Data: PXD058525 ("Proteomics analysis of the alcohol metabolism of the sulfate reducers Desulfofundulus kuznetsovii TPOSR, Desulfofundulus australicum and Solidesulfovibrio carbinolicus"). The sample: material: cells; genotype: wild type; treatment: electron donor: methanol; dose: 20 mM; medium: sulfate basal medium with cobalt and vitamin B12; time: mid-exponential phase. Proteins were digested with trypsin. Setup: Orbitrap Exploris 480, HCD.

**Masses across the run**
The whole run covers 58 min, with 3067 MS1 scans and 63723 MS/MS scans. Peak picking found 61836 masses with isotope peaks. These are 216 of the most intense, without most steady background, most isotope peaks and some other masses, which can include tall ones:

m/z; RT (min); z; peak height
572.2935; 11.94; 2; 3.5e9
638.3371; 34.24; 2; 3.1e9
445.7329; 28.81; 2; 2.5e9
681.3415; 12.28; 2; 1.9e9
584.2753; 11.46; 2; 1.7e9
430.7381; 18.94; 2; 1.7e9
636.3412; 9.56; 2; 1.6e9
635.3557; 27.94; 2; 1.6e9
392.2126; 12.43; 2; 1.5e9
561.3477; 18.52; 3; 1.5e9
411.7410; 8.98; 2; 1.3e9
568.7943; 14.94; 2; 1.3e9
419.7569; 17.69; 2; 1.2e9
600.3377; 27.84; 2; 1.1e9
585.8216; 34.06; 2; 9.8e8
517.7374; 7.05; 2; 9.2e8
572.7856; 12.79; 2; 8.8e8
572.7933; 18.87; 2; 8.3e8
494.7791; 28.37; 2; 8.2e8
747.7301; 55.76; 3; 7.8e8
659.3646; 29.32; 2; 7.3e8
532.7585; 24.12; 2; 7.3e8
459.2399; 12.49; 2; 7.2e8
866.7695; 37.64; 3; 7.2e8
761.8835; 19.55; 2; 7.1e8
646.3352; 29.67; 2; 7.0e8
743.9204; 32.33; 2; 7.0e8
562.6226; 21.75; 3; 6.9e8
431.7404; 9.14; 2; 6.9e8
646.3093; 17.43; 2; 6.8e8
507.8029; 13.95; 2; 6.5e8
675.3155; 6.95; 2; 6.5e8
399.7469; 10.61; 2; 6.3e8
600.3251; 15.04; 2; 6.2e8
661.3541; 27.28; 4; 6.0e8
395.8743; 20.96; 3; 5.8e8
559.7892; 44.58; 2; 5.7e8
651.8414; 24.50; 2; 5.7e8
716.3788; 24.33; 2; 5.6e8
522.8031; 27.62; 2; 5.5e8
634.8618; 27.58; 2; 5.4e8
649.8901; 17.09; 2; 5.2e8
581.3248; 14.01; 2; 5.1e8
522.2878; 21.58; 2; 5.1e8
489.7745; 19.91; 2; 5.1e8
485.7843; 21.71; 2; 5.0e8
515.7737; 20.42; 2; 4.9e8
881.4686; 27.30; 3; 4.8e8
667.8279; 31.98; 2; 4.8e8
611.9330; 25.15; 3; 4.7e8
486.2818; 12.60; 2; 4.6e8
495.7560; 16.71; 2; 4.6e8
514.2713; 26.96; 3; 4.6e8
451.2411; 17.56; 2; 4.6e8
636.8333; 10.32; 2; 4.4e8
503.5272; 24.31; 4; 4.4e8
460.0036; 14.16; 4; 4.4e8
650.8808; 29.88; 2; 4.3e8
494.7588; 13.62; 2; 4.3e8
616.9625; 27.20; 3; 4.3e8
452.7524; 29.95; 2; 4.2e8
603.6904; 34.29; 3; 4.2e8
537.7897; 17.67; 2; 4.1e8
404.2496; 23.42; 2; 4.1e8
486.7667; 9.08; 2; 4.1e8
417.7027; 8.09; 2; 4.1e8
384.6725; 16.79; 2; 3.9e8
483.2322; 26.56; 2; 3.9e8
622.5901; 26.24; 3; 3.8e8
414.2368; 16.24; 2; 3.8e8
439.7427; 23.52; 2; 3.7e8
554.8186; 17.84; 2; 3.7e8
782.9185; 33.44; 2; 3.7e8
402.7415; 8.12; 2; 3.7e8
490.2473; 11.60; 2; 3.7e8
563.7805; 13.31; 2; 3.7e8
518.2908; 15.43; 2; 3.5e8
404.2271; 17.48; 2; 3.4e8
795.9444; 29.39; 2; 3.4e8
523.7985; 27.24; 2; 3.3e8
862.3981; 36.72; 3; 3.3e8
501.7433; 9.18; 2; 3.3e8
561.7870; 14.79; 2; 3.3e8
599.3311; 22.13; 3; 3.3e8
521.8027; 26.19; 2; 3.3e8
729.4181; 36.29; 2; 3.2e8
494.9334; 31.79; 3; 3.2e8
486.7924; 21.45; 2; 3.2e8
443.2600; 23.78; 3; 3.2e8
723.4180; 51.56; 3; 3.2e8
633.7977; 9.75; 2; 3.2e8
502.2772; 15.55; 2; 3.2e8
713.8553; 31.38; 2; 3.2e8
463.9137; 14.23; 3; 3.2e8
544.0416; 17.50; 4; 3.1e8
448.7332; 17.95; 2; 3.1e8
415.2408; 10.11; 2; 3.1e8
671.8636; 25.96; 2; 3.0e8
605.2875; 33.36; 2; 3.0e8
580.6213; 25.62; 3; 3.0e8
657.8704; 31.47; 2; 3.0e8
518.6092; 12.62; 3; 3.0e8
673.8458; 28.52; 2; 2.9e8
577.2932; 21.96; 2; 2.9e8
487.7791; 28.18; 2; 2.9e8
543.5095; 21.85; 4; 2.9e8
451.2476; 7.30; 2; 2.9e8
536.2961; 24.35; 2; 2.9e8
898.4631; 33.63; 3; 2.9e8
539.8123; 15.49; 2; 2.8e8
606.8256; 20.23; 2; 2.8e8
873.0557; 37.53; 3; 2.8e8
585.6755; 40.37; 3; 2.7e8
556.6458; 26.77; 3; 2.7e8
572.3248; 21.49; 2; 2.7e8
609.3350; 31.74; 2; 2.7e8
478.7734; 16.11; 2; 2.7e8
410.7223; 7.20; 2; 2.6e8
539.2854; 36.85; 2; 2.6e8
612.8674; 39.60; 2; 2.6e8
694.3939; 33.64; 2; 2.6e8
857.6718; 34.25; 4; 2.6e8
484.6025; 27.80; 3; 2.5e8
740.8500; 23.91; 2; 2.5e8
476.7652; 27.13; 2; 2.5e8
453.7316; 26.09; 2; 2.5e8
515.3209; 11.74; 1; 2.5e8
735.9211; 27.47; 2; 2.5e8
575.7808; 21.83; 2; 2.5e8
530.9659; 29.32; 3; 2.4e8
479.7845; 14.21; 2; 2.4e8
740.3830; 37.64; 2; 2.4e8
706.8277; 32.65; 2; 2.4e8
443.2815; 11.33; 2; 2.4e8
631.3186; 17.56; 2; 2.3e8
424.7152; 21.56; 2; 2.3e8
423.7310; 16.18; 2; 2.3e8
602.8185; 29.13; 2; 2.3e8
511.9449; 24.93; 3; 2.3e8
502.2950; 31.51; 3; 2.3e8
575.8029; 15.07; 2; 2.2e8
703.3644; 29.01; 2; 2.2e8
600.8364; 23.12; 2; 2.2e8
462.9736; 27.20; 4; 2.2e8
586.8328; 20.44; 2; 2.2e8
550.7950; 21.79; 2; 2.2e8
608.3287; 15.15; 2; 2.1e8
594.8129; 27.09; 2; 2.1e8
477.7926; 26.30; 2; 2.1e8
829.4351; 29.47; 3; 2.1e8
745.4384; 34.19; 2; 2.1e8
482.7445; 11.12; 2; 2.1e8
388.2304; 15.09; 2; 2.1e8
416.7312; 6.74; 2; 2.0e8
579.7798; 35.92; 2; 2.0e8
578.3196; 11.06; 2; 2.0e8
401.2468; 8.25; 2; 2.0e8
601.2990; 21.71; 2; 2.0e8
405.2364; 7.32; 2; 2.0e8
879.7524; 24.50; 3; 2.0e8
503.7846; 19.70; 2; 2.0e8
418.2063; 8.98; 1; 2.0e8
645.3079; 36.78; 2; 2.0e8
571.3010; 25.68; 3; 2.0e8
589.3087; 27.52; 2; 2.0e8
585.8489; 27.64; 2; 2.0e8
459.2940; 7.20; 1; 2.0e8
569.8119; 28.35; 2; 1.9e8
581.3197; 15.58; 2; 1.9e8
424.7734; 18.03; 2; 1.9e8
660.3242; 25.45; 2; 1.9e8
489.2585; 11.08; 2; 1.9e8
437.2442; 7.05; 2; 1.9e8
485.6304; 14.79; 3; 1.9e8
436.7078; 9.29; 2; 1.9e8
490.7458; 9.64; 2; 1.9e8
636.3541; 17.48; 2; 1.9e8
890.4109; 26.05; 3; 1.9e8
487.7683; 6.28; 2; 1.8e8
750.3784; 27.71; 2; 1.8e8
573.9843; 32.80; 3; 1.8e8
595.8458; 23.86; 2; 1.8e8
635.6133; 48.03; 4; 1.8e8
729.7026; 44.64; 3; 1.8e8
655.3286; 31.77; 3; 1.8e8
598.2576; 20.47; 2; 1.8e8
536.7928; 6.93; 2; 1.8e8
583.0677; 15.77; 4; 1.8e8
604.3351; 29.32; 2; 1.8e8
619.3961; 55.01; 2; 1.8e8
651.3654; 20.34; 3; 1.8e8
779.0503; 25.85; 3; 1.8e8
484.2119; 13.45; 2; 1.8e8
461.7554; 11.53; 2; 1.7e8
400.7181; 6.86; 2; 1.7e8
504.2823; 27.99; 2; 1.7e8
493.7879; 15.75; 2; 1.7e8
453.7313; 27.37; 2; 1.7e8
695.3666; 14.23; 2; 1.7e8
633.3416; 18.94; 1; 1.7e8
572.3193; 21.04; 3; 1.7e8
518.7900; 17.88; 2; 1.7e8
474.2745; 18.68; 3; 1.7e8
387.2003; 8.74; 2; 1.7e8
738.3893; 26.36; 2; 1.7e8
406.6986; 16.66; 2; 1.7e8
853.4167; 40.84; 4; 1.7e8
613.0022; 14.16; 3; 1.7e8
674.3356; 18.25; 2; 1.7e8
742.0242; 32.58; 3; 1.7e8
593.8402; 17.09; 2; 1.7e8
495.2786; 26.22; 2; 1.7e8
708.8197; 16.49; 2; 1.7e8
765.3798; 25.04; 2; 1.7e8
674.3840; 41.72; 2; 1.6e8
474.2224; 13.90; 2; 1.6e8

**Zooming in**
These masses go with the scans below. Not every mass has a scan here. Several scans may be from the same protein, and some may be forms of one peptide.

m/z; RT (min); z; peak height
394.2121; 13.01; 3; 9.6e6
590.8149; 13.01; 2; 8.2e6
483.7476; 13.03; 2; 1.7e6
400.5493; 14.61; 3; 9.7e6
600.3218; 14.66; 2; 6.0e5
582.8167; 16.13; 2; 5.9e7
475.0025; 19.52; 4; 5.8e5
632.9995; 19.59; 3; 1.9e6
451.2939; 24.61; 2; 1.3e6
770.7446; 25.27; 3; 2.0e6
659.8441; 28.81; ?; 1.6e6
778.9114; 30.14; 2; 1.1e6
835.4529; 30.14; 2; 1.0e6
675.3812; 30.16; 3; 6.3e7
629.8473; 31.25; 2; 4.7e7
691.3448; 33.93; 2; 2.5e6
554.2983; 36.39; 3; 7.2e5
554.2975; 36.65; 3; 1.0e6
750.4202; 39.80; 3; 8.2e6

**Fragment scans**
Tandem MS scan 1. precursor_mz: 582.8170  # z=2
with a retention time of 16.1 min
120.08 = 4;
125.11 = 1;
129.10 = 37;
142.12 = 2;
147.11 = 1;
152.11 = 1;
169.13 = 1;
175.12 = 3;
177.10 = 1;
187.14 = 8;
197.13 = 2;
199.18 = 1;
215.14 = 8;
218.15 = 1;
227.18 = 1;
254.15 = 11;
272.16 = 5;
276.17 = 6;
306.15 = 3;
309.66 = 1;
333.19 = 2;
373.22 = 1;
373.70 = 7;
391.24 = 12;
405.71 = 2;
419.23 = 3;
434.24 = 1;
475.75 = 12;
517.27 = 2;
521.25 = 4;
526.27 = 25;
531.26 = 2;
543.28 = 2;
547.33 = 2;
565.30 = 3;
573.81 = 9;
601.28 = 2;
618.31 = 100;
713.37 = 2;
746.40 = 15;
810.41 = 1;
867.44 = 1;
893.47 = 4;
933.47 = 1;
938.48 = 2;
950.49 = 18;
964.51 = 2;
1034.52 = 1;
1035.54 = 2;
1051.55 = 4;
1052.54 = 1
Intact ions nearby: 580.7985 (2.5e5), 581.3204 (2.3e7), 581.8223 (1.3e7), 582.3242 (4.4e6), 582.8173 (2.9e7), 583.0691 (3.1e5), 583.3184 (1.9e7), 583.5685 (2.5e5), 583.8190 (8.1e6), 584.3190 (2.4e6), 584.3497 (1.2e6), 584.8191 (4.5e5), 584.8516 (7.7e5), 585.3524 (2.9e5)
ID: LTGFKPGMSAR - secure
Identified fragments:
120.08,imm(F)
175.12,y1
187.14,a2
197.13,b2-H2O
215.14,b2
254.15,b3-H2O
272.16,b3
276.17,int. FK
306.15,int. TGF
309.66,y6++
333.19,y3
373.22,int. FKP
373.70,y7++
391.24,a4
419.23,b4
475.75,y9++
517.27,y10-H2O++
521.25,y5
526.27,y10++
547.33,b5
573.81,p-H2O++
601.28,y6-NH3
618.31,y6
746.40,y7
893.47,y8
933.47,y9-NH3
950.49,y9

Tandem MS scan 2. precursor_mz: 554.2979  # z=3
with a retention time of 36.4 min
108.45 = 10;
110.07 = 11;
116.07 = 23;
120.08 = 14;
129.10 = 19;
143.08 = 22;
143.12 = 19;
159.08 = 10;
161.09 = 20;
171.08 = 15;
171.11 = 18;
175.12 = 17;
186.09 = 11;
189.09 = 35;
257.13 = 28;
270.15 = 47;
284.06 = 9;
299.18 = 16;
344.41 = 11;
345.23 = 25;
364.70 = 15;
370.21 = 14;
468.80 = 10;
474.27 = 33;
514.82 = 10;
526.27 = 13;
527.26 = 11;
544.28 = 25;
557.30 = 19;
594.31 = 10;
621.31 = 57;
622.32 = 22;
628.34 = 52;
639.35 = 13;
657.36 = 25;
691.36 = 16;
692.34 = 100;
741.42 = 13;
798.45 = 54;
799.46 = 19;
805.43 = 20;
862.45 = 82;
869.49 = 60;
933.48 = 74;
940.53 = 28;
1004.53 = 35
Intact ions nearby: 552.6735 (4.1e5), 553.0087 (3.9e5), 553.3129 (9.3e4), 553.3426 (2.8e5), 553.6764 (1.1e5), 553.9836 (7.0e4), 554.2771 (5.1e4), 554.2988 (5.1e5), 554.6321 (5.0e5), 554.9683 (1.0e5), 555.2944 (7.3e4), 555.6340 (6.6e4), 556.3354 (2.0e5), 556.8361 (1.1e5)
ID: STVAANLAAGLAM(ox)EGLR - secure
Identified fragments:
143.08,int. AA
143.12,int. VA-CO
161.09,a2
171.08,b2-H2O
171.11,int. VA
175.12,y1
189.09,b2
257.13,int. AAN
270.15,b3-H2O
299.18,int. ANL
345.23,y3
370.21,int. AANL
474.27,y4
526.27,b6-H2O
527.26,b6-NH3
544.28,b6
621.31,y5
628.34,y6-CH4SO
639.35,b7-H2O
657.36,b7
692.34,y6
805.43,y7
862.45,y8
869.49,y9-CH4SO
933.48,y9
940.53,y10-CH4SO
1004.53,y10

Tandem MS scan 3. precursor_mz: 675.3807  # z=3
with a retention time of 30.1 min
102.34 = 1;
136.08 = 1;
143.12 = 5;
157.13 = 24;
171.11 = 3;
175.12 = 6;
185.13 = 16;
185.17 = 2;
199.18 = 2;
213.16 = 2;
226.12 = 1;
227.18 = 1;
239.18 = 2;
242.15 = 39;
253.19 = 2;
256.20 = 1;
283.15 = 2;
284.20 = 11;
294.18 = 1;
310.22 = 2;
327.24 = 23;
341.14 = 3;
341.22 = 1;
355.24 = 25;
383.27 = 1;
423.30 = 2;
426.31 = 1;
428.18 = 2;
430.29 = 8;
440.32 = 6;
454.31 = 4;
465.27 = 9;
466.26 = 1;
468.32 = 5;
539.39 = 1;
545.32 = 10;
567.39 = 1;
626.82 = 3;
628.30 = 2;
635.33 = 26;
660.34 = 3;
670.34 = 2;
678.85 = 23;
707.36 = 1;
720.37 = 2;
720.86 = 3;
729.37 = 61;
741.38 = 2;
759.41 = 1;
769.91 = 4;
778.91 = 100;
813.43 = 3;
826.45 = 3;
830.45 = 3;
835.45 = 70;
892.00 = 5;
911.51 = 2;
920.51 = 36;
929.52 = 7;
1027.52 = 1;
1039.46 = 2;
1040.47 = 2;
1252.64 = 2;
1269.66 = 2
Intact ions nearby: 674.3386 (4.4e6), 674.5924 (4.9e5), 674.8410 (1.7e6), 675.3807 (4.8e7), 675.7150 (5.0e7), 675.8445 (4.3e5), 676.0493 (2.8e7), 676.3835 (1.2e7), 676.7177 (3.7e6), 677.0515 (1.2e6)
ID: ALGLIVTSPQDVAVDDVRR - secure
Identified fragments:
143.12,int. LG-CO
157.13,a2
171.11,int. LG
175.12,y1
185.13,b2
185.17,int. IV-CO
199.18,int. LI-CO
213.16,int. IV
226.12,int. PQ
227.18,int. LI
242.15,b3
284.20,int. LGL
327.24,a4
341.14,int. PQD
355.24,b4
428.18,int. SPQD
430.29,y3
440.32,a5
465.27,y8++
468.32,b5
545.32,y4
567.39,b6
626.82,y11-NH3++
635.33,y11++
660.34,y5
670.34,y12-NH3++
678.85,y12++
720.37,y13-H2O++
720.86,y13-NH3++
729.37,y13++
759.41,y6
769.91,y14-H2O++
778.91,y14++
813.43,y7-NH3
826.45,y15-H2O++
830.45,y7
835.45,y15++
892.00,y16++
911.51,y8-H2O
920.51,y17++
929.52,y8
1027.52,y9-NH3
1252.64,y11-NH3
1269.66,y11

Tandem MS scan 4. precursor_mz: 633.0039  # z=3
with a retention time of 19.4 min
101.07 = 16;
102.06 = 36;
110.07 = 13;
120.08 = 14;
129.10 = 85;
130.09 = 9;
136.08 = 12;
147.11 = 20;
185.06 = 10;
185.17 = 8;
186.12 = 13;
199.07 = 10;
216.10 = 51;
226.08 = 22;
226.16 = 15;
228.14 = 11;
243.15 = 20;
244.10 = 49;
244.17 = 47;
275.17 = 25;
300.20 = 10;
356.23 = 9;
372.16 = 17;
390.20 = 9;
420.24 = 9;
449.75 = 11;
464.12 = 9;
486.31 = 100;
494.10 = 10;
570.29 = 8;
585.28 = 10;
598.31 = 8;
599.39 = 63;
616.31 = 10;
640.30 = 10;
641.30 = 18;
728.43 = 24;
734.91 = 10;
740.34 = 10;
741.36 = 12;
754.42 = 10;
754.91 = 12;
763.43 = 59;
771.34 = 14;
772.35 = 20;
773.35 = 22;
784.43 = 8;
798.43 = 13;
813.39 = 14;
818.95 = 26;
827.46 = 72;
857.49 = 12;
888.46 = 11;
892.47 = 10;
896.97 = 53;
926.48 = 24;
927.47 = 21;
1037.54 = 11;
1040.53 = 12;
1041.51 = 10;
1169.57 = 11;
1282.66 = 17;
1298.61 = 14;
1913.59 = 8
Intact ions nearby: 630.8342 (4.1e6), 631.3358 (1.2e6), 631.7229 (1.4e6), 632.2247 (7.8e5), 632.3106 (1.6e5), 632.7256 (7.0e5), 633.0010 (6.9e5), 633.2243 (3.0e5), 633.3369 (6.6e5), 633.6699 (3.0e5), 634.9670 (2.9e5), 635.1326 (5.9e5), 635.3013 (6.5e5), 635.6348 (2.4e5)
ID: NEQGLRDLNEEIGGKPK - secure
Identified fragments:
101.07,imm(Q)
102.06,imm(E)
129.10,y1-H2O
130.09,y1-NH3
147.11,y1
186.12,int. GK
216.10,a2
226.08,b2-H2O
226.16,y2-H2O
228.14,int. LN
243.15,int. GGK
244.10,b2
244.17,y2
300.20,y6++
372.16,b3
420.24,y8-H2O++
486.31,y5
585.28,b10++
599.39,y6
641.30,b11-NH3++
728.43,y7
734.91,y13++
754.42,y14-H2O++
754.91,y14-NH3++
763.43,y14++
813.39,b7
818.95,y15-NH3++
827.46,y15++
857.49,y8
926.48,b8
1040.53,b9
1169.57,b10
1298.61,b11

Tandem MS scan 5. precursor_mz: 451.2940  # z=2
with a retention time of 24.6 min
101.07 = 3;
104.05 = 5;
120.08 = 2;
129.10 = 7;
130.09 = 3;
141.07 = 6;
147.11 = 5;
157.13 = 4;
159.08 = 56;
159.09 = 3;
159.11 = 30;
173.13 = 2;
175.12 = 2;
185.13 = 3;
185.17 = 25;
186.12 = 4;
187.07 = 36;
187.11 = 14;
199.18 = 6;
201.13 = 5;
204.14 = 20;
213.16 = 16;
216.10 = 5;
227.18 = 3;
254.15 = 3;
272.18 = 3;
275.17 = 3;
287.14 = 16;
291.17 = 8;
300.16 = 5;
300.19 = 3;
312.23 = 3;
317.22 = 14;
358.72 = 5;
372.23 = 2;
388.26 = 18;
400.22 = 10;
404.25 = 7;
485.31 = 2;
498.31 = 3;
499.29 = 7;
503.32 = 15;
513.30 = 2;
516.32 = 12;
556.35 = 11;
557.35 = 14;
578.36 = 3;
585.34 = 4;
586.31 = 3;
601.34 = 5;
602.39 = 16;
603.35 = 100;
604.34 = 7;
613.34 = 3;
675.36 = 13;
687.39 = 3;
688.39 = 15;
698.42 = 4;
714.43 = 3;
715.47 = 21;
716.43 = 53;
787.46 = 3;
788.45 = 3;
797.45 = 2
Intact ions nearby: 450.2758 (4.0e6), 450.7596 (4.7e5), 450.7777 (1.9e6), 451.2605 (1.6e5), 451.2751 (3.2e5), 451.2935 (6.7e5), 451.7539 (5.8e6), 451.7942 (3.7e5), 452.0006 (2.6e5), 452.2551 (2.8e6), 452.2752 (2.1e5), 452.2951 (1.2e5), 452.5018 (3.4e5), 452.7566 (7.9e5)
ID: SVIVVLSGK - secure
Identified fragments:
129.10,y1-H2O
130.09,y1-NH3
147.11,y1
159.11,a2
186.12,y2-H2O
187.11,b2
204.14,y2
291.17,y3
300.19,b3
312.23,int. VIV
404.25,y4
485.31,y5-H2O
503.32,y5
602.39,y6
715.47,y7
Apparently also in the isolation window: DALSQALGK, charge 2, m/z 451.75; its peaks: b2 187.07, b3 300.16, y3 317.22, y4 388.26, y5 516.32, y6 603.35, y7 716.43

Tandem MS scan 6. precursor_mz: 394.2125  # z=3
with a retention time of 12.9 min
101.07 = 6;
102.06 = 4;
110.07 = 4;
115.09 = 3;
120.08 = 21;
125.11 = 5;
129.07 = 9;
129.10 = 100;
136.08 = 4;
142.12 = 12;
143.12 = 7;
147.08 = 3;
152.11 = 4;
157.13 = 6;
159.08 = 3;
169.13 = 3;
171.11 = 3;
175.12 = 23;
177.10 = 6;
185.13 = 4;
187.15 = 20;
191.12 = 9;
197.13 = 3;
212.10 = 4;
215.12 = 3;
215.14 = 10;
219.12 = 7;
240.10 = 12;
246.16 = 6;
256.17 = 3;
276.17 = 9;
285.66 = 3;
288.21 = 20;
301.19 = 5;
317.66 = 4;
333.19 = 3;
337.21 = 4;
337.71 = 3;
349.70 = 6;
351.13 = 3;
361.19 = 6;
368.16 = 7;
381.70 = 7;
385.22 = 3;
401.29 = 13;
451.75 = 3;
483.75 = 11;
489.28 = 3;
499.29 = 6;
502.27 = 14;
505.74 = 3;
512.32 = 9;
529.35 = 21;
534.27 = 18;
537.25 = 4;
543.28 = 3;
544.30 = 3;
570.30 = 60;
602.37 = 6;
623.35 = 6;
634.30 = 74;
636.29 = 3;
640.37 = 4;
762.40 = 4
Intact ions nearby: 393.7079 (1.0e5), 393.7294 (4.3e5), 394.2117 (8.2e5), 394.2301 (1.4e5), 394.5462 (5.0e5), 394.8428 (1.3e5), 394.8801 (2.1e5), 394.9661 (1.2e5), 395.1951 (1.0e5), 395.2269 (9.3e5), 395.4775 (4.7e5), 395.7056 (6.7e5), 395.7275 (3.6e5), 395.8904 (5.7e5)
Relative to scan 1, this peptide measures about 16.00 Da heavier. Recurring here: that scan's b2, y1 and y3. Moved by the same mass, divided by the ion's charge: scan 1's y5 to 537.25, y6 to 634.30, y6++ to 317.66, y7 to 762.40, y7++ to 381.70.
ID: LTGFKPGM(ox)SAR - secure
Identified fragments:
120.08,imm(F)
175.12,y1
187.15,a2
197.13,b2-H2O
215.14,b2
246.16,y2
317.66,y6++
333.19,y3
349.70,y7-CH4SO++
381.70,y7++
451.75,y9-CH4SO++
483.75,y9++
502.27,y10-CH4SO++
534.27,y10++
537.25,y5
570.30,y6-CH4SO
634.30,y6
762.40,y7

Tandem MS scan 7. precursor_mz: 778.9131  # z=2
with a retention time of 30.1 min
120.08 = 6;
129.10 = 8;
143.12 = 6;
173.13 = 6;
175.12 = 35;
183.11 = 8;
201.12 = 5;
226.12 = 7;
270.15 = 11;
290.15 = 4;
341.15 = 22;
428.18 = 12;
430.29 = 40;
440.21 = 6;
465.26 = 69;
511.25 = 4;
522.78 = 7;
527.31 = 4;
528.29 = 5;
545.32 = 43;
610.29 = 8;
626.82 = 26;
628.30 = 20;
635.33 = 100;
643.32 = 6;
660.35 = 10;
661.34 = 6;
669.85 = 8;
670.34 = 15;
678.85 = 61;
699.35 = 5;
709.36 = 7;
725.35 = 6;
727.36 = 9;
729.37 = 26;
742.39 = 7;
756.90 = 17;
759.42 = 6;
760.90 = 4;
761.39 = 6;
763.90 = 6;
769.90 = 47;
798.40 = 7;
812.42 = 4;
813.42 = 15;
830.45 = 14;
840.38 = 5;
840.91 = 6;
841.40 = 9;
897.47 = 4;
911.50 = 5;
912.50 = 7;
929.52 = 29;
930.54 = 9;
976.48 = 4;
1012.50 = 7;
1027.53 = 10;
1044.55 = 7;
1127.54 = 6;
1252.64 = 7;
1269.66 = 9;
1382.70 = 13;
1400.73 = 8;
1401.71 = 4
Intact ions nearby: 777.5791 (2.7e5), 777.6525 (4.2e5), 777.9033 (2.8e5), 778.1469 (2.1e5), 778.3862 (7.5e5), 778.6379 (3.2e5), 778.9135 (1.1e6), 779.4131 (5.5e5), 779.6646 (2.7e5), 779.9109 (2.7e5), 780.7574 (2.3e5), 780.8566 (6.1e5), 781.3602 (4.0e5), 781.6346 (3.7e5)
Relative to scan 3, this peptide measures about 467.31 Da lighter. The two peak together, so the shorter may have broken off the longer in the ion source. The peaks in common include scan 3's y5, y7, y8, y8++, y11, y11++, y12++ and y13++.
ID: VTSPQDVAVDDVRR - secure
Identified fragments:
173.13,a2
175.12,y1
183.11,b2-H2O
201.12,b2
226.12,int. PQ
270.15,b3-H2O
341.15,int. PQD
428.18,int. SPQD
430.29,y3
440.21,int. PQDV
465.26,y8++
511.25,int. PQDVA
522.78,y9++
527.31,y4-H2O
528.29,y4-NH3
545.32,y4
610.29,b6-H2O
626.82,y11-NH3++
628.30,b6
635.33,y11++
643.32,y5-NH3
660.35,y5
669.85,y12-H2O++
670.34,y12-NH3++
678.85,y12++
709.36,b7-H2O
727.36,b7
729.37,y13++
742.39,y6-NH3
769.90,p-H2O++
813.42,y7-NH3
830.45,y7
897.47,b9
911.50,y8-H2O
912.50,y8-NH3
929.52,y8
1012.50,b10
1027.53,y9-NH3
1044.55,y9
1252.64,y11-NH3
1269.66,y11
1382.70,b13

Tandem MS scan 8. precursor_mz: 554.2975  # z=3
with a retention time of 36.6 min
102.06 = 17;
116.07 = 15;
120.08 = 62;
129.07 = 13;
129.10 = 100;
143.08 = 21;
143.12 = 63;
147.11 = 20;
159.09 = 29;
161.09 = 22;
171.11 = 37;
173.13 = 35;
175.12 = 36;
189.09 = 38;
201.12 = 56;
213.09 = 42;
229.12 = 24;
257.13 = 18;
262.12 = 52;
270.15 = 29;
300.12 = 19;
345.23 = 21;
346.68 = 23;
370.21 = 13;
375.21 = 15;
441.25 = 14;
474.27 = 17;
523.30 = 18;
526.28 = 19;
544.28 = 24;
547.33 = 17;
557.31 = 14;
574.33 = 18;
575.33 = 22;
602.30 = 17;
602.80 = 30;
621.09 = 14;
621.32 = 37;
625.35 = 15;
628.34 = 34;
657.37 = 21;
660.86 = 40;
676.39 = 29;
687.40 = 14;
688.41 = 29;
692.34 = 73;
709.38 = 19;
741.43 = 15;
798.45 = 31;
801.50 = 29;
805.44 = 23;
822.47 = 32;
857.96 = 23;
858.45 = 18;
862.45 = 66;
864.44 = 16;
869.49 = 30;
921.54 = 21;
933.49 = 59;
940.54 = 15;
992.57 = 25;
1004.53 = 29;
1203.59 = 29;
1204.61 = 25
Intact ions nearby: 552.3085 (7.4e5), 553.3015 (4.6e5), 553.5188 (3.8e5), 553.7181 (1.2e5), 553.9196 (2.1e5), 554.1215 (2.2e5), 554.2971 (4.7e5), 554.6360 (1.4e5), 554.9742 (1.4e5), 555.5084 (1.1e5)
Same precursor as scan 2 and at about the same time. Recurring here: scan 2's y1, y3, y4, y6, y7, y8, y9 and y10.
ID: STVAANLAAGLAM(ox)EGLR - secure
Identified fragments:
102.06,imm(E)
161.09,a2
175.12,y1
189.09,b2
257.13,int. AAN
270.15,b3-H2O
345.23,y3
346.68,y6++
370.21,int. AANL
474.27,y4
544.28,b6
557.31,y5-CH4SO
628.34,y6-CH4SO
657.37,b7
692.34,y6
741.43,y7-CH4SO
798.45,y8-CH4SO
805.44,y7
862.45,y8
869.49,y9-CH4SO
933.49,y9
1004.53,y10

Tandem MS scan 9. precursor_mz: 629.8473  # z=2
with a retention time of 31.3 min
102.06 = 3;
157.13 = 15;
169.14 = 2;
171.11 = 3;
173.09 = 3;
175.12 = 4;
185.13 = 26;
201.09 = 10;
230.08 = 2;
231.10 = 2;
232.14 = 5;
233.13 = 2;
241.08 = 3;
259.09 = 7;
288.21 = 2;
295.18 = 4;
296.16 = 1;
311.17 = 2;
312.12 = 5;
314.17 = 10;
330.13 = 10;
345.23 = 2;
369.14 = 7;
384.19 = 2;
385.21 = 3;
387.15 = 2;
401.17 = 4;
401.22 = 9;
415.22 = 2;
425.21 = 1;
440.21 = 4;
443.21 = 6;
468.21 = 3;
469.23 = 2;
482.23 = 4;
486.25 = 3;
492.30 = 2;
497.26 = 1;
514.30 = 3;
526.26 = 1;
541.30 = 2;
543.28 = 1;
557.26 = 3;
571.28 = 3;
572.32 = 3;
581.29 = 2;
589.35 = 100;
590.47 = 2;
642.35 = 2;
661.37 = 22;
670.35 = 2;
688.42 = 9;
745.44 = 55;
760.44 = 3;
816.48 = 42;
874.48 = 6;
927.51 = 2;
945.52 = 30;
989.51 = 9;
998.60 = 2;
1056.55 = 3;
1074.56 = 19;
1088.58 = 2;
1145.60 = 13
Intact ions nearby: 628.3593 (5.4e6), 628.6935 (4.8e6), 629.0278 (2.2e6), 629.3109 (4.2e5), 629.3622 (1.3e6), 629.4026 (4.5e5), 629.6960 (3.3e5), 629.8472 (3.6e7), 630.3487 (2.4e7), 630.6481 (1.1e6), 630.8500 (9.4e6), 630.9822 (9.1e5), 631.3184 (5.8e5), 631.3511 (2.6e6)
ID: LAEEAGVPFLGR - secure
Identified fragments:
102.06,imm(E)
157.13,a2
171.11,int. LG
173.09,int. AE-CO
175.12,y1
185.13,b2
201.09,int. AE
231.10,int. EE-CO
232.14,y2
241.08,int. EE-H2O
259.09,int. EE
296.16,b3-H2O
312.12,int. AEE-H2O
314.17,b3
330.13,int. AEE
345.23,y3
387.15,int. EEAG
401.17,int. AEEA
401.22,int. GVPF
415.22,a4
425.21,b4-H2O
443.21,b4
492.30,y4
543.28,a6
571.28,b6
572.32,y5-NH3
589.35,y5
642.35,a7
670.35,b7
688.42,y6
745.44,y7
816.48,y8
927.51,y9-H2O
945.52,y9
1056.55,y10-H2O
1074.56,y10
1145.60,y11

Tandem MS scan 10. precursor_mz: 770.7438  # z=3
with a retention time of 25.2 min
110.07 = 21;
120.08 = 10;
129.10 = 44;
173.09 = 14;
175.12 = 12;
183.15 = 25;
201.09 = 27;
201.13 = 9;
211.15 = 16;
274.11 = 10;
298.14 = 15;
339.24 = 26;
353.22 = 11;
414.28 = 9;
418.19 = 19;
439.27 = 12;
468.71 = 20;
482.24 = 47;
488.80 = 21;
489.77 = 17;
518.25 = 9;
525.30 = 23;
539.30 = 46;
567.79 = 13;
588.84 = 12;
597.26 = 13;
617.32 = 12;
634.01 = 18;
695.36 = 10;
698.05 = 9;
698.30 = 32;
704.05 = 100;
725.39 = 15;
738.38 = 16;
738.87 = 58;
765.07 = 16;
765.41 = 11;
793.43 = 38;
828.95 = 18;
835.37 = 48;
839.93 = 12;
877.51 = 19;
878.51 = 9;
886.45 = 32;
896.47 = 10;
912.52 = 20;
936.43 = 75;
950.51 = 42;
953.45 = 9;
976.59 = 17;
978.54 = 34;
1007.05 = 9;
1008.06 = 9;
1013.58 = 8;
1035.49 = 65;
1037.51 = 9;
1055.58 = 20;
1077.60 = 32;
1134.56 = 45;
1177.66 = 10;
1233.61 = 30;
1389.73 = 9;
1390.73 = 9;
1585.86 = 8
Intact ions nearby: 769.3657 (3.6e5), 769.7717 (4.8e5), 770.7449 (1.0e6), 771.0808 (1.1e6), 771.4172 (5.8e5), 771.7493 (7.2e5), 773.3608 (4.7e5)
ID: none found

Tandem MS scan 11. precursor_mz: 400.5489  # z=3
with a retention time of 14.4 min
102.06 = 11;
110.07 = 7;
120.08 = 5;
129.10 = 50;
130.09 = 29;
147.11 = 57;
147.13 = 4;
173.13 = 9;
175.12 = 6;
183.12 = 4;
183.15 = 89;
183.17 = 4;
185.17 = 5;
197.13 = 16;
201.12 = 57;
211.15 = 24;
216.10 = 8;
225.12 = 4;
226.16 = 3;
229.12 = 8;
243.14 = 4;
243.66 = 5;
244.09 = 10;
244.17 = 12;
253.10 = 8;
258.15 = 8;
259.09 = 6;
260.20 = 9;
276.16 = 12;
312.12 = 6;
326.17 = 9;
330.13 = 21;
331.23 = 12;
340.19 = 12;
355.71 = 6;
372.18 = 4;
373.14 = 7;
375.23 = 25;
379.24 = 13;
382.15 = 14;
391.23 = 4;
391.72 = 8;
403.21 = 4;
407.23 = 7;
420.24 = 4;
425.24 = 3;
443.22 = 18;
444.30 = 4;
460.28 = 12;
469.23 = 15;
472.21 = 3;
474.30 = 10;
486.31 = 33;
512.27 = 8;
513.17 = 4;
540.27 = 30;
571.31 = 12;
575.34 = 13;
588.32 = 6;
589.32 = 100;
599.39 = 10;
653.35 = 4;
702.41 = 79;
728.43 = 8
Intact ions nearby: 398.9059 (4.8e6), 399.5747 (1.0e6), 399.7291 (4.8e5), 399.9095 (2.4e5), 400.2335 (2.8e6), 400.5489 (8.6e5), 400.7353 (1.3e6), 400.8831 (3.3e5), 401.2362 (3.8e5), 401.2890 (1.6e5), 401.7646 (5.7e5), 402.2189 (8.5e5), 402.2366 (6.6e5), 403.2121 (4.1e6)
Relative to scan 4, this peptide measures about 697.37 Da lighter. The peaks in common include that scan's y1, y2, y5, y6 and y7. Moved by the same mass: that scan's b8 to 229.12 (b2 here), b10 to 472.21 (b4 here).
ID: DLNEEIGGKPK - secure
Identified fragments:
102.06,imm(E)
129.10,y1-H2O
130.09,y1-NH3
147.11,y1
201.12,a2
226.16,y2-H2O
229.12,b2
243.66,y5++
244.17,y2
355.71,y7-H2O++
373.14,int. NEE
420.24,y8-H2O++
472.21,b4
486.31,y5
599.39,y6
728.43,y7

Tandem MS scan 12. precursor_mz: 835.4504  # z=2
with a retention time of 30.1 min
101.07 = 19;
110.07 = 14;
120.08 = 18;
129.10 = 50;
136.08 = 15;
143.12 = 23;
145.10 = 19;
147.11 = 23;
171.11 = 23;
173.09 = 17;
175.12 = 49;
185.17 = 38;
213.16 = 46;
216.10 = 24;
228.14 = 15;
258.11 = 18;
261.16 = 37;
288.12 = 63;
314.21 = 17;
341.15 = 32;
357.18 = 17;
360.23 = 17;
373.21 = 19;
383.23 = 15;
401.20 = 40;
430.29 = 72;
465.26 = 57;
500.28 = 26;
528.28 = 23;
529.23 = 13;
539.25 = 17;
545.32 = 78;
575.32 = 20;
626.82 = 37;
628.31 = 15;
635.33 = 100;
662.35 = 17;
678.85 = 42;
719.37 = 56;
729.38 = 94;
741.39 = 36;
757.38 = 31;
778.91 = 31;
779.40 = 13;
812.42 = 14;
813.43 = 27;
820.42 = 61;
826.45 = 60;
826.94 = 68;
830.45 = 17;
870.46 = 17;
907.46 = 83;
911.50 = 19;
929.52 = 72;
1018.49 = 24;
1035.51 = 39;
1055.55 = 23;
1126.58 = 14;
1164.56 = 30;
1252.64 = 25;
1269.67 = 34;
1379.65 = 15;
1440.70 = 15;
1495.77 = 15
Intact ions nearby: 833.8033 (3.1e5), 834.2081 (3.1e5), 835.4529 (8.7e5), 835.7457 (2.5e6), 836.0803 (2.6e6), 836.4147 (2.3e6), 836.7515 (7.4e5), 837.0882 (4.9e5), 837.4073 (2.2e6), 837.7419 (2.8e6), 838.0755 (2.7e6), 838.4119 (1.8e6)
Against scan 7, this peptide measures about 113.07 Da heavier. The two peak together, so the shorter may have broken off the longer in the ion source. The peaks in common include that scan's y4, y7, y8, y8++, y11, y11++, y12++ and y13++. Moved by the same mass: that scan's b6 to 741.39 (b7 here), b13 to 1495.77 (b14 here).
ID: IVTSPQDVAVDDVRR - secure
Identified fragments:
101.07,imm(Q)
143.12,int. VA-CO
171.11,int. VA
175.12,y1
185.17,a2
213.16,b2
314.21,b3
341.15,int. PQD
383.23,b4-H2O
430.29,y3
465.26,y8++
545.32,y4
626.82,y11-NH3++
635.33,y11++
678.85,y12++
729.38,y13++
741.39,b7
778.91,y14++
813.43,y7-NH3
826.45,p-H2O++
826.94,p-NH3++
830.45,y7
929.52,y8
1252.64,y11-NH3
1269.67,y11
1440.70,y13-NH3
1495.77,b14

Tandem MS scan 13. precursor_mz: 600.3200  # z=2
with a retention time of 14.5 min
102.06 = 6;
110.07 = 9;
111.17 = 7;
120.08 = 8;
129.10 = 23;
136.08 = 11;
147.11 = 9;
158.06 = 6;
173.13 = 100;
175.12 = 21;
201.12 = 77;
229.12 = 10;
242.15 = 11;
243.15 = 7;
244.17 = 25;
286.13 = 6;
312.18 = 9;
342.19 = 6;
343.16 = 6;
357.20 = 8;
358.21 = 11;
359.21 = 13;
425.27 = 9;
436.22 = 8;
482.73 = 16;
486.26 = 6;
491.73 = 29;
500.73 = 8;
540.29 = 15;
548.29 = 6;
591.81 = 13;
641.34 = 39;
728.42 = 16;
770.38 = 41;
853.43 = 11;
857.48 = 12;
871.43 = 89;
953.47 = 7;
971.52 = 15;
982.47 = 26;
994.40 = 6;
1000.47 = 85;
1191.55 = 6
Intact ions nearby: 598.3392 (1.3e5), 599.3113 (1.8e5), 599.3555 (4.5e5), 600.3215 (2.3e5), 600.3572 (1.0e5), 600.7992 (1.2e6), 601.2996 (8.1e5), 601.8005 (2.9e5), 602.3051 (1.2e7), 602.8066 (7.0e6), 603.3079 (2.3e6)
The same neutral mass as scan 11, in a different charge state and at about the same time. Shared peaks include that scan's b2, y1, y2 and y7.
ID: DLNEEIGGKPK - secure
Identified fragments:
102.06,imm(E)
129.10,y1-H2O
147.11,y1
201.12,a2
229.12,b2
244.17,y2
343.16,b3
486.26,y9++
591.81,p-NH3++
728.42,y7
857.48,y8
971.52,y9
Apparently also in the isolation window: SLETETDIHR, charge 2, m/z 600.80; its peaks: y1 175.12, y2 312.18, y3 425.27, y4 540.29, y5 641.34, y6 770.38, y7 871.43, y8 1000.47

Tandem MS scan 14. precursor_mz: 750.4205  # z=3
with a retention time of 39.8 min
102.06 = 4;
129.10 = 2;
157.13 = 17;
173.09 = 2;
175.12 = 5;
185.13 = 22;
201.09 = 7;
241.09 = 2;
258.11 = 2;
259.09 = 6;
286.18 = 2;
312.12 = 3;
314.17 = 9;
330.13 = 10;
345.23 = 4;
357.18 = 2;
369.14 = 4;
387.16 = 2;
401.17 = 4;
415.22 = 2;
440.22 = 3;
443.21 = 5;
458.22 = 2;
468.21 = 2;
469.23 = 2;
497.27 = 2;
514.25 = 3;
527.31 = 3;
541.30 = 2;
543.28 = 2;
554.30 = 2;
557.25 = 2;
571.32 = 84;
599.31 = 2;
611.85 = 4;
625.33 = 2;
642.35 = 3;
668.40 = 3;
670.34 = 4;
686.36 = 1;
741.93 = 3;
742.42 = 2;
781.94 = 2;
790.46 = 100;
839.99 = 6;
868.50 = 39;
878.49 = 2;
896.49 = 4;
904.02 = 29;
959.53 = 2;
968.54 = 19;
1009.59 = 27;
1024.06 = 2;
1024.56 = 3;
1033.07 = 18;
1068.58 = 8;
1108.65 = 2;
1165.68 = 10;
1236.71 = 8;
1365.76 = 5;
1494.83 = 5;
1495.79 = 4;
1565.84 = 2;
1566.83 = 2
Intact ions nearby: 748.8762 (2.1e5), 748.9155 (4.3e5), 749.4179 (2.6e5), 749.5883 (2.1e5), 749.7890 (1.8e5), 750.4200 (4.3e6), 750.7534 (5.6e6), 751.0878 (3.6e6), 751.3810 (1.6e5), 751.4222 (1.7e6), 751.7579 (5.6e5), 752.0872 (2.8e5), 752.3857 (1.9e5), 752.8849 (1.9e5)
Against scan 9, the neutral mass is about 990.56 Da heavier. Shared peaks include that scan's b2, b3, b4, b7 and y1.
ID: LAEEAGVPFLGRLPIDPEVAR - secure
Identified fragments:
102.06,imm(E)
157.13,a2
173.09,int. AE-CO
175.12,y1
185.13,b2
201.09,int. AE
241.09,int. EE-H2O
258.11,int. EAG
259.09,int. EE
286.18,a3
312.12,int. AEE-H2O
314.17,b3
330.13,int. AEE
345.23,y3
357.18,int. EAGV
387.16,int. EEAG
401.17,int. AEEA
415.22,a4
443.21,b4
554.30,y5-NH3
571.32,y5
611.85,y11++
642.35,a7
668.40,y12++
670.34,b7
686.36,y6
741.93,y13++
781.94,y14-NH3++
790.46,y14++
839.99,y15++
868.50,y16++
878.49,y8-H2O
896.49,y8
904.02,y17++
959.53,y18-H2O++
968.54,y18++
1024.06,y19-H2O++
1024.56,y19-NH3++
1033.07,y19++
1068.58,y20++
1165.68,y10

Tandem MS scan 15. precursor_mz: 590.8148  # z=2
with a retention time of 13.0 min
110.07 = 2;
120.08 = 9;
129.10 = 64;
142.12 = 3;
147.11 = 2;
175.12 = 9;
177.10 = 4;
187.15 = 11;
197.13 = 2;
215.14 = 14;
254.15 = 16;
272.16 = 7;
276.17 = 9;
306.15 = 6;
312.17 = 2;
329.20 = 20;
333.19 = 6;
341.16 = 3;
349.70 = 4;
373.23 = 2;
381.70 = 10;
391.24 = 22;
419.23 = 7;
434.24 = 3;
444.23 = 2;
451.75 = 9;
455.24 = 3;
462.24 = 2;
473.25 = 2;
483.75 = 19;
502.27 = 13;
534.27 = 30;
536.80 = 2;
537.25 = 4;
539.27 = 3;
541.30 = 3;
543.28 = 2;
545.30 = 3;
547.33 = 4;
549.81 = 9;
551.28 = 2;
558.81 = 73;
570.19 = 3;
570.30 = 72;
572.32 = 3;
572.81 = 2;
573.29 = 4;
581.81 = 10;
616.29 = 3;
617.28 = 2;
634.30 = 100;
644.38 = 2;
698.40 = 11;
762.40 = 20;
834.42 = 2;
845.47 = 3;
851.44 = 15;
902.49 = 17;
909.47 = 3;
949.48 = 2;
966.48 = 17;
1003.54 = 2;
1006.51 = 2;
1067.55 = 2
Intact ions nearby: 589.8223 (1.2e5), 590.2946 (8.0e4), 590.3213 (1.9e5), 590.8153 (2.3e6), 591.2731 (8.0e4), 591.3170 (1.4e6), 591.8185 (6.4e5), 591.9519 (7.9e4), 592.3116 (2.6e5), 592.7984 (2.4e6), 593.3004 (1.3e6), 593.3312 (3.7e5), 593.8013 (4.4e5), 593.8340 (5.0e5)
The same neutral mass as scan 6, in a different charge state and at about the same time. Shared peaks include that scan's y1, y3, y5, y6, y7, y7++, y9++ and y10++.
ID: LTGFKPGM(ox)SAR - secure
Identified fragments:
120.08,imm(F)
175.12,y1
187.15,a2
197.13,b2-H2O
215.14,b2
254.15,b3-H2O
272.16,b3
276.17,int. FK
306.15,int. TGF
333.19,y3
349.70,y7-CH4SO++
381.70,y7++
391.24,a4
419.23,b4
434.24,int. TGFK
451.75,y9-CH4SO++
455.24,y8++
473.25,y5-CH4SO
483.75,y9++
502.27,y10-CH4SO++
534.27,y10++
537.25,y5
547.33,b5
558.81,p-CH4SO++
570.30,y6-CH4SO
581.81,p-H2O++
616.29,y6-H2O
617.28,y6-NH3
634.30,y6
644.38,b6
698.40,y7-CH4SO
762.40,y7
845.47,y8-CH4SO
902.49,y9-CH4SO
909.47,y8
966.48,y9
1003.54,y10-CH4SO
1006.51,b10
1067.55,y10

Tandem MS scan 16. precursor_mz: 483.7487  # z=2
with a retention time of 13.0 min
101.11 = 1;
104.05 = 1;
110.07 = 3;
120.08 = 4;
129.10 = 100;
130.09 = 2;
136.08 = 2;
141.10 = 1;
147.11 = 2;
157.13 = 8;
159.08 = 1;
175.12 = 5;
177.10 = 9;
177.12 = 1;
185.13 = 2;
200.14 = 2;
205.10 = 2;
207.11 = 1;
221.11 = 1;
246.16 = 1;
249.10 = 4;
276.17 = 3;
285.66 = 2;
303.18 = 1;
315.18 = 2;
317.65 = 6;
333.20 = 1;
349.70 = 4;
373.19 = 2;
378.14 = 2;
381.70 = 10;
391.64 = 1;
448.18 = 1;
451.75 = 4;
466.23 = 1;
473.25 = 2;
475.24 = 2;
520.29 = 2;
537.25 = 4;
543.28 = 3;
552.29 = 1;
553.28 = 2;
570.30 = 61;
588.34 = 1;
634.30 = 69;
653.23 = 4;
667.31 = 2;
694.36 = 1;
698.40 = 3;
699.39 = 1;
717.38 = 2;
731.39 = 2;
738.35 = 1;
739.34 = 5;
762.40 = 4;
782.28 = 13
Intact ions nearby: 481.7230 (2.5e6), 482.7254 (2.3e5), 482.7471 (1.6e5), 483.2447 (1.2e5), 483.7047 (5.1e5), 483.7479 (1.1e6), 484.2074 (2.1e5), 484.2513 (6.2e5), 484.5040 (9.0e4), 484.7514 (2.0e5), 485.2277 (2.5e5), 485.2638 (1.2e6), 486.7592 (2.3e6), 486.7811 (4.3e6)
Compared with scan 15, the neutral mass is about 214.13 Da lighter. The two peak together, so the shorter may have broken off the longer in the ion source. The peaks in common include that scan's y1, y5, y7 and y7++. Shifted by that mass: that scan's b4 to 205.10 (b2 here), b5 to 333.20 (b3 here).
ID: GFKPGM(ox)SAR - probable
Identified fragments:
101.11,imm(K)
104.05,imm(M)
120.08,imm(F)
175.12,y1
177.10,a2
205.10,b2
207.11,b4-NH3++
246.16,y2
315.18,b3-H2O
317.65,b6++
333.20,b3
349.70,y7-CH4SO++
373.19,y7-NH3++
381.70,y7++
451.75,p-CH4SO++
473.25,y5-CH4SO
537.25,y5
570.30,y6-CH4SO
634.30,b6
698.40,y7-CH4SO
762.40,y7

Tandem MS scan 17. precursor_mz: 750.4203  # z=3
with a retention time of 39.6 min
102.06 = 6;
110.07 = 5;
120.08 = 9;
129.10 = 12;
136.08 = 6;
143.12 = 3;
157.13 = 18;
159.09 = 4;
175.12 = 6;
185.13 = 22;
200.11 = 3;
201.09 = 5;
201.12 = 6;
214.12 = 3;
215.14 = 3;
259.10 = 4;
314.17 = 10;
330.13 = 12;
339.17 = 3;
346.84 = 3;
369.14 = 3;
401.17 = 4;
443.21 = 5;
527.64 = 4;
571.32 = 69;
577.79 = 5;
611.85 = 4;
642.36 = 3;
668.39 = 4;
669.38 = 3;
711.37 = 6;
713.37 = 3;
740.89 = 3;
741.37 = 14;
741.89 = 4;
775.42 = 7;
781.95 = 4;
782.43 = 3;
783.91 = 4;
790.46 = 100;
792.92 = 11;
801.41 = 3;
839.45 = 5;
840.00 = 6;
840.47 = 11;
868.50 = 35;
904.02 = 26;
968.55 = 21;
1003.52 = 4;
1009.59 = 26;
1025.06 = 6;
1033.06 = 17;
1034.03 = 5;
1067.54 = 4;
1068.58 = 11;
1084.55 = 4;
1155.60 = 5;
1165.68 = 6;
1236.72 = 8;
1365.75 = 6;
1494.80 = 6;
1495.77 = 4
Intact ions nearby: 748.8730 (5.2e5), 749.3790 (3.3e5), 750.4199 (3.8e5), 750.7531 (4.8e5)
The same precursor as scan 14 and at about the same time. Shared peaks include that scan's y12++, y14++, y15++, y16++, y17++, y18++, y19++ and y20++.
ID: LAEEAGVPFLGRLPIDPEVAR - secure
Identified fragments:
102.06,imm(E)
120.08,imm(F)
157.13,a2
175.12,y1
185.13,b2
201.09,int. AE
259.10,int. EE
314.17,b3
330.13,int. AEE
401.17,int. AEEA
443.21,b4
571.32,y5
611.85,y11++
668.39,y12++
781.95,y14-NH3++
790.46,y14++
840.00,y15++
868.50,y16++
904.02,y17++
968.55,y18++
1033.06,y19++
1068.58,y20++
1165.68,y10

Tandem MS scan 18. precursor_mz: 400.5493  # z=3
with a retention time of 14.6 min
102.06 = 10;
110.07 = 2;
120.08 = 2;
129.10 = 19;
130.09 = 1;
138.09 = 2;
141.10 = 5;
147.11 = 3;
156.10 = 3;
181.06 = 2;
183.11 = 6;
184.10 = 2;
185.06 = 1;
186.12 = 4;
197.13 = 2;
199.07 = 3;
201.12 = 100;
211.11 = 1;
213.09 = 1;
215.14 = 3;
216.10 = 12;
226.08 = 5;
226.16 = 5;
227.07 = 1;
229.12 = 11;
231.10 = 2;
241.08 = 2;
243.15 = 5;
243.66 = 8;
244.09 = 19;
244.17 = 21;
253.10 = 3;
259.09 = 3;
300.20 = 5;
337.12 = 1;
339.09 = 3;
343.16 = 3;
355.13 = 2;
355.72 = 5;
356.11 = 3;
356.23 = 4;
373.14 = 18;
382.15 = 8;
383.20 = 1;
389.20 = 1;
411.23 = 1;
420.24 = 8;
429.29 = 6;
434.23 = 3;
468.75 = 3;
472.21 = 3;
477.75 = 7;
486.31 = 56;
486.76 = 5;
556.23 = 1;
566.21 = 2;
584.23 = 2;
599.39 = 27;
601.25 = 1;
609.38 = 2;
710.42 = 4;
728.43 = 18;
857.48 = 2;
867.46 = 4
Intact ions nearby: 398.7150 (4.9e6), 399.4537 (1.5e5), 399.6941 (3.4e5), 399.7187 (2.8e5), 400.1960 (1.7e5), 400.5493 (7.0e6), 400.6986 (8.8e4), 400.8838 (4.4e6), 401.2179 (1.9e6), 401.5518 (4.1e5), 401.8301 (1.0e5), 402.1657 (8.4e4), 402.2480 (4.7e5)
Same neutral mass as scan 13, at another charge and at about the same time. Shared peaks include scan 13's b2, b3, y1, y2, y7 and y8.
ID: DLNEEIGGKPK - secure
Identified fragments:
102.06,imm(E)
129.10,y1-H2O
130.09,y1-NH3
147.11,y1
186.12,int. GK
201.12,a2
211.11,b2-H2O
215.14,y4++
216.10,int. NE-CO
226.08,int. NE-H2O
226.16,y2-H2O
229.12,b2
231.10,int. EE-CO
241.08,int. EE-H2O
243.15,int. GGK
243.66,y5++
244.09,int. NE
244.17,y2
259.09,int. EE
300.20,y6++
343.16,b3
355.13,int. NEE-H2O
355.72,y7-H2O++
356.23,int. IGGK
373.14,int. NEE
420.24,y8-H2O++
429.29,y4
472.21,b4
477.75,y9-NH3++
486.31,y5
584.23,b5-NH3
599.39,y6
601.25,b5
710.42,y7-H2O
728.43,y7
857.48,y8

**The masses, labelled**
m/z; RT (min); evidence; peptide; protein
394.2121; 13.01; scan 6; LTGFKPGM(ox)SAR; Iron-sulfur cluster carrier protein (A0A4P6HIV9)
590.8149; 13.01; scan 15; LTGFKPGM(ox)SAR; Iron-sulfur cluster carrier protein (A0A4P6HIV9)
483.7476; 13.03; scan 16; GFKPGM(ox)SAR; Iron-sulfur cluster carrier protein (A0A4P6HIV9)
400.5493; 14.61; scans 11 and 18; DLNEEIGGKPK; Iron-sulfur cluster carrier protein (A0A4P6HIV9)
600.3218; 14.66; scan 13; DLNEEIGGKPK; Iron-sulfur cluster carrier protein (A0A4P6HIV9)
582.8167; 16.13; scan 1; LTGFKPGMSAR; Iron-sulfur cluster carrier protein (A0A4P6HIV9)
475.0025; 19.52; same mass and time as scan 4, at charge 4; NEQGLRDLNEEIGGKPK; Iron-sulfur cluster carrier protein (A0A4P6HIV9)
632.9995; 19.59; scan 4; NEQGLRDLNEEIGGKPK; Iron-sulfur cluster carrier protein (A0A4P6HIV9)
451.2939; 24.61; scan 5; SVIVVLSGK; Iron-sulfur cluster carrier protein (A0A4P6HIV9)
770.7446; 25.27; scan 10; unknown; -
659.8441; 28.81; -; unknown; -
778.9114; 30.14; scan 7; VTSPQDVAVDDVRR; Iron-sulfur cluster carrier protein (A0A4P6HIV9)
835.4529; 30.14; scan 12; IVTSPQDVAVDDVRR; Iron-sulfur cluster carrier protein (A0A4P6HIV9)
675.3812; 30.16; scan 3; ALGLIVTSPQDVAVDDVRR; Iron-sulfur cluster carrier protein (A0A4P6HIV9)
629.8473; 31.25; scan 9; LAEEAGVPFLGR; Iron-sulfur cluster carrier protein (A0A4P6HIV9)
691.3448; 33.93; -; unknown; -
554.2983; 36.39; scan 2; STVAANLAAGLAM(ox)EGLR; Iron-sulfur cluster carrier protein (A0A4P6HIV9)
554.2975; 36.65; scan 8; STVAANLAAGLAM(ox)EGLR; Iron-sulfur cluster carrier protein (A0A4P6HIV9)
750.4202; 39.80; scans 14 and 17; LAEEAGVPFLGRLPIDPEVAR; Iron-sulfur cluster carrier protein (A0A4P6HIV9)

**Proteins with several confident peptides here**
- Scans 1, 2, 3, 4, 5, 6, 7, 8, 9, 11, 12, 13, 14, 15, 16, 17 and 18: 11 peptides of Iron-sulfur cluster carrier protein (C3Y92_04265, A0A4P6HIV9, Solidesulfovibrio carbinolicus). These scans cover residues 2-18, 27-35, 41-57, 76-86, 162-180 and 222-242 of its 292 residues.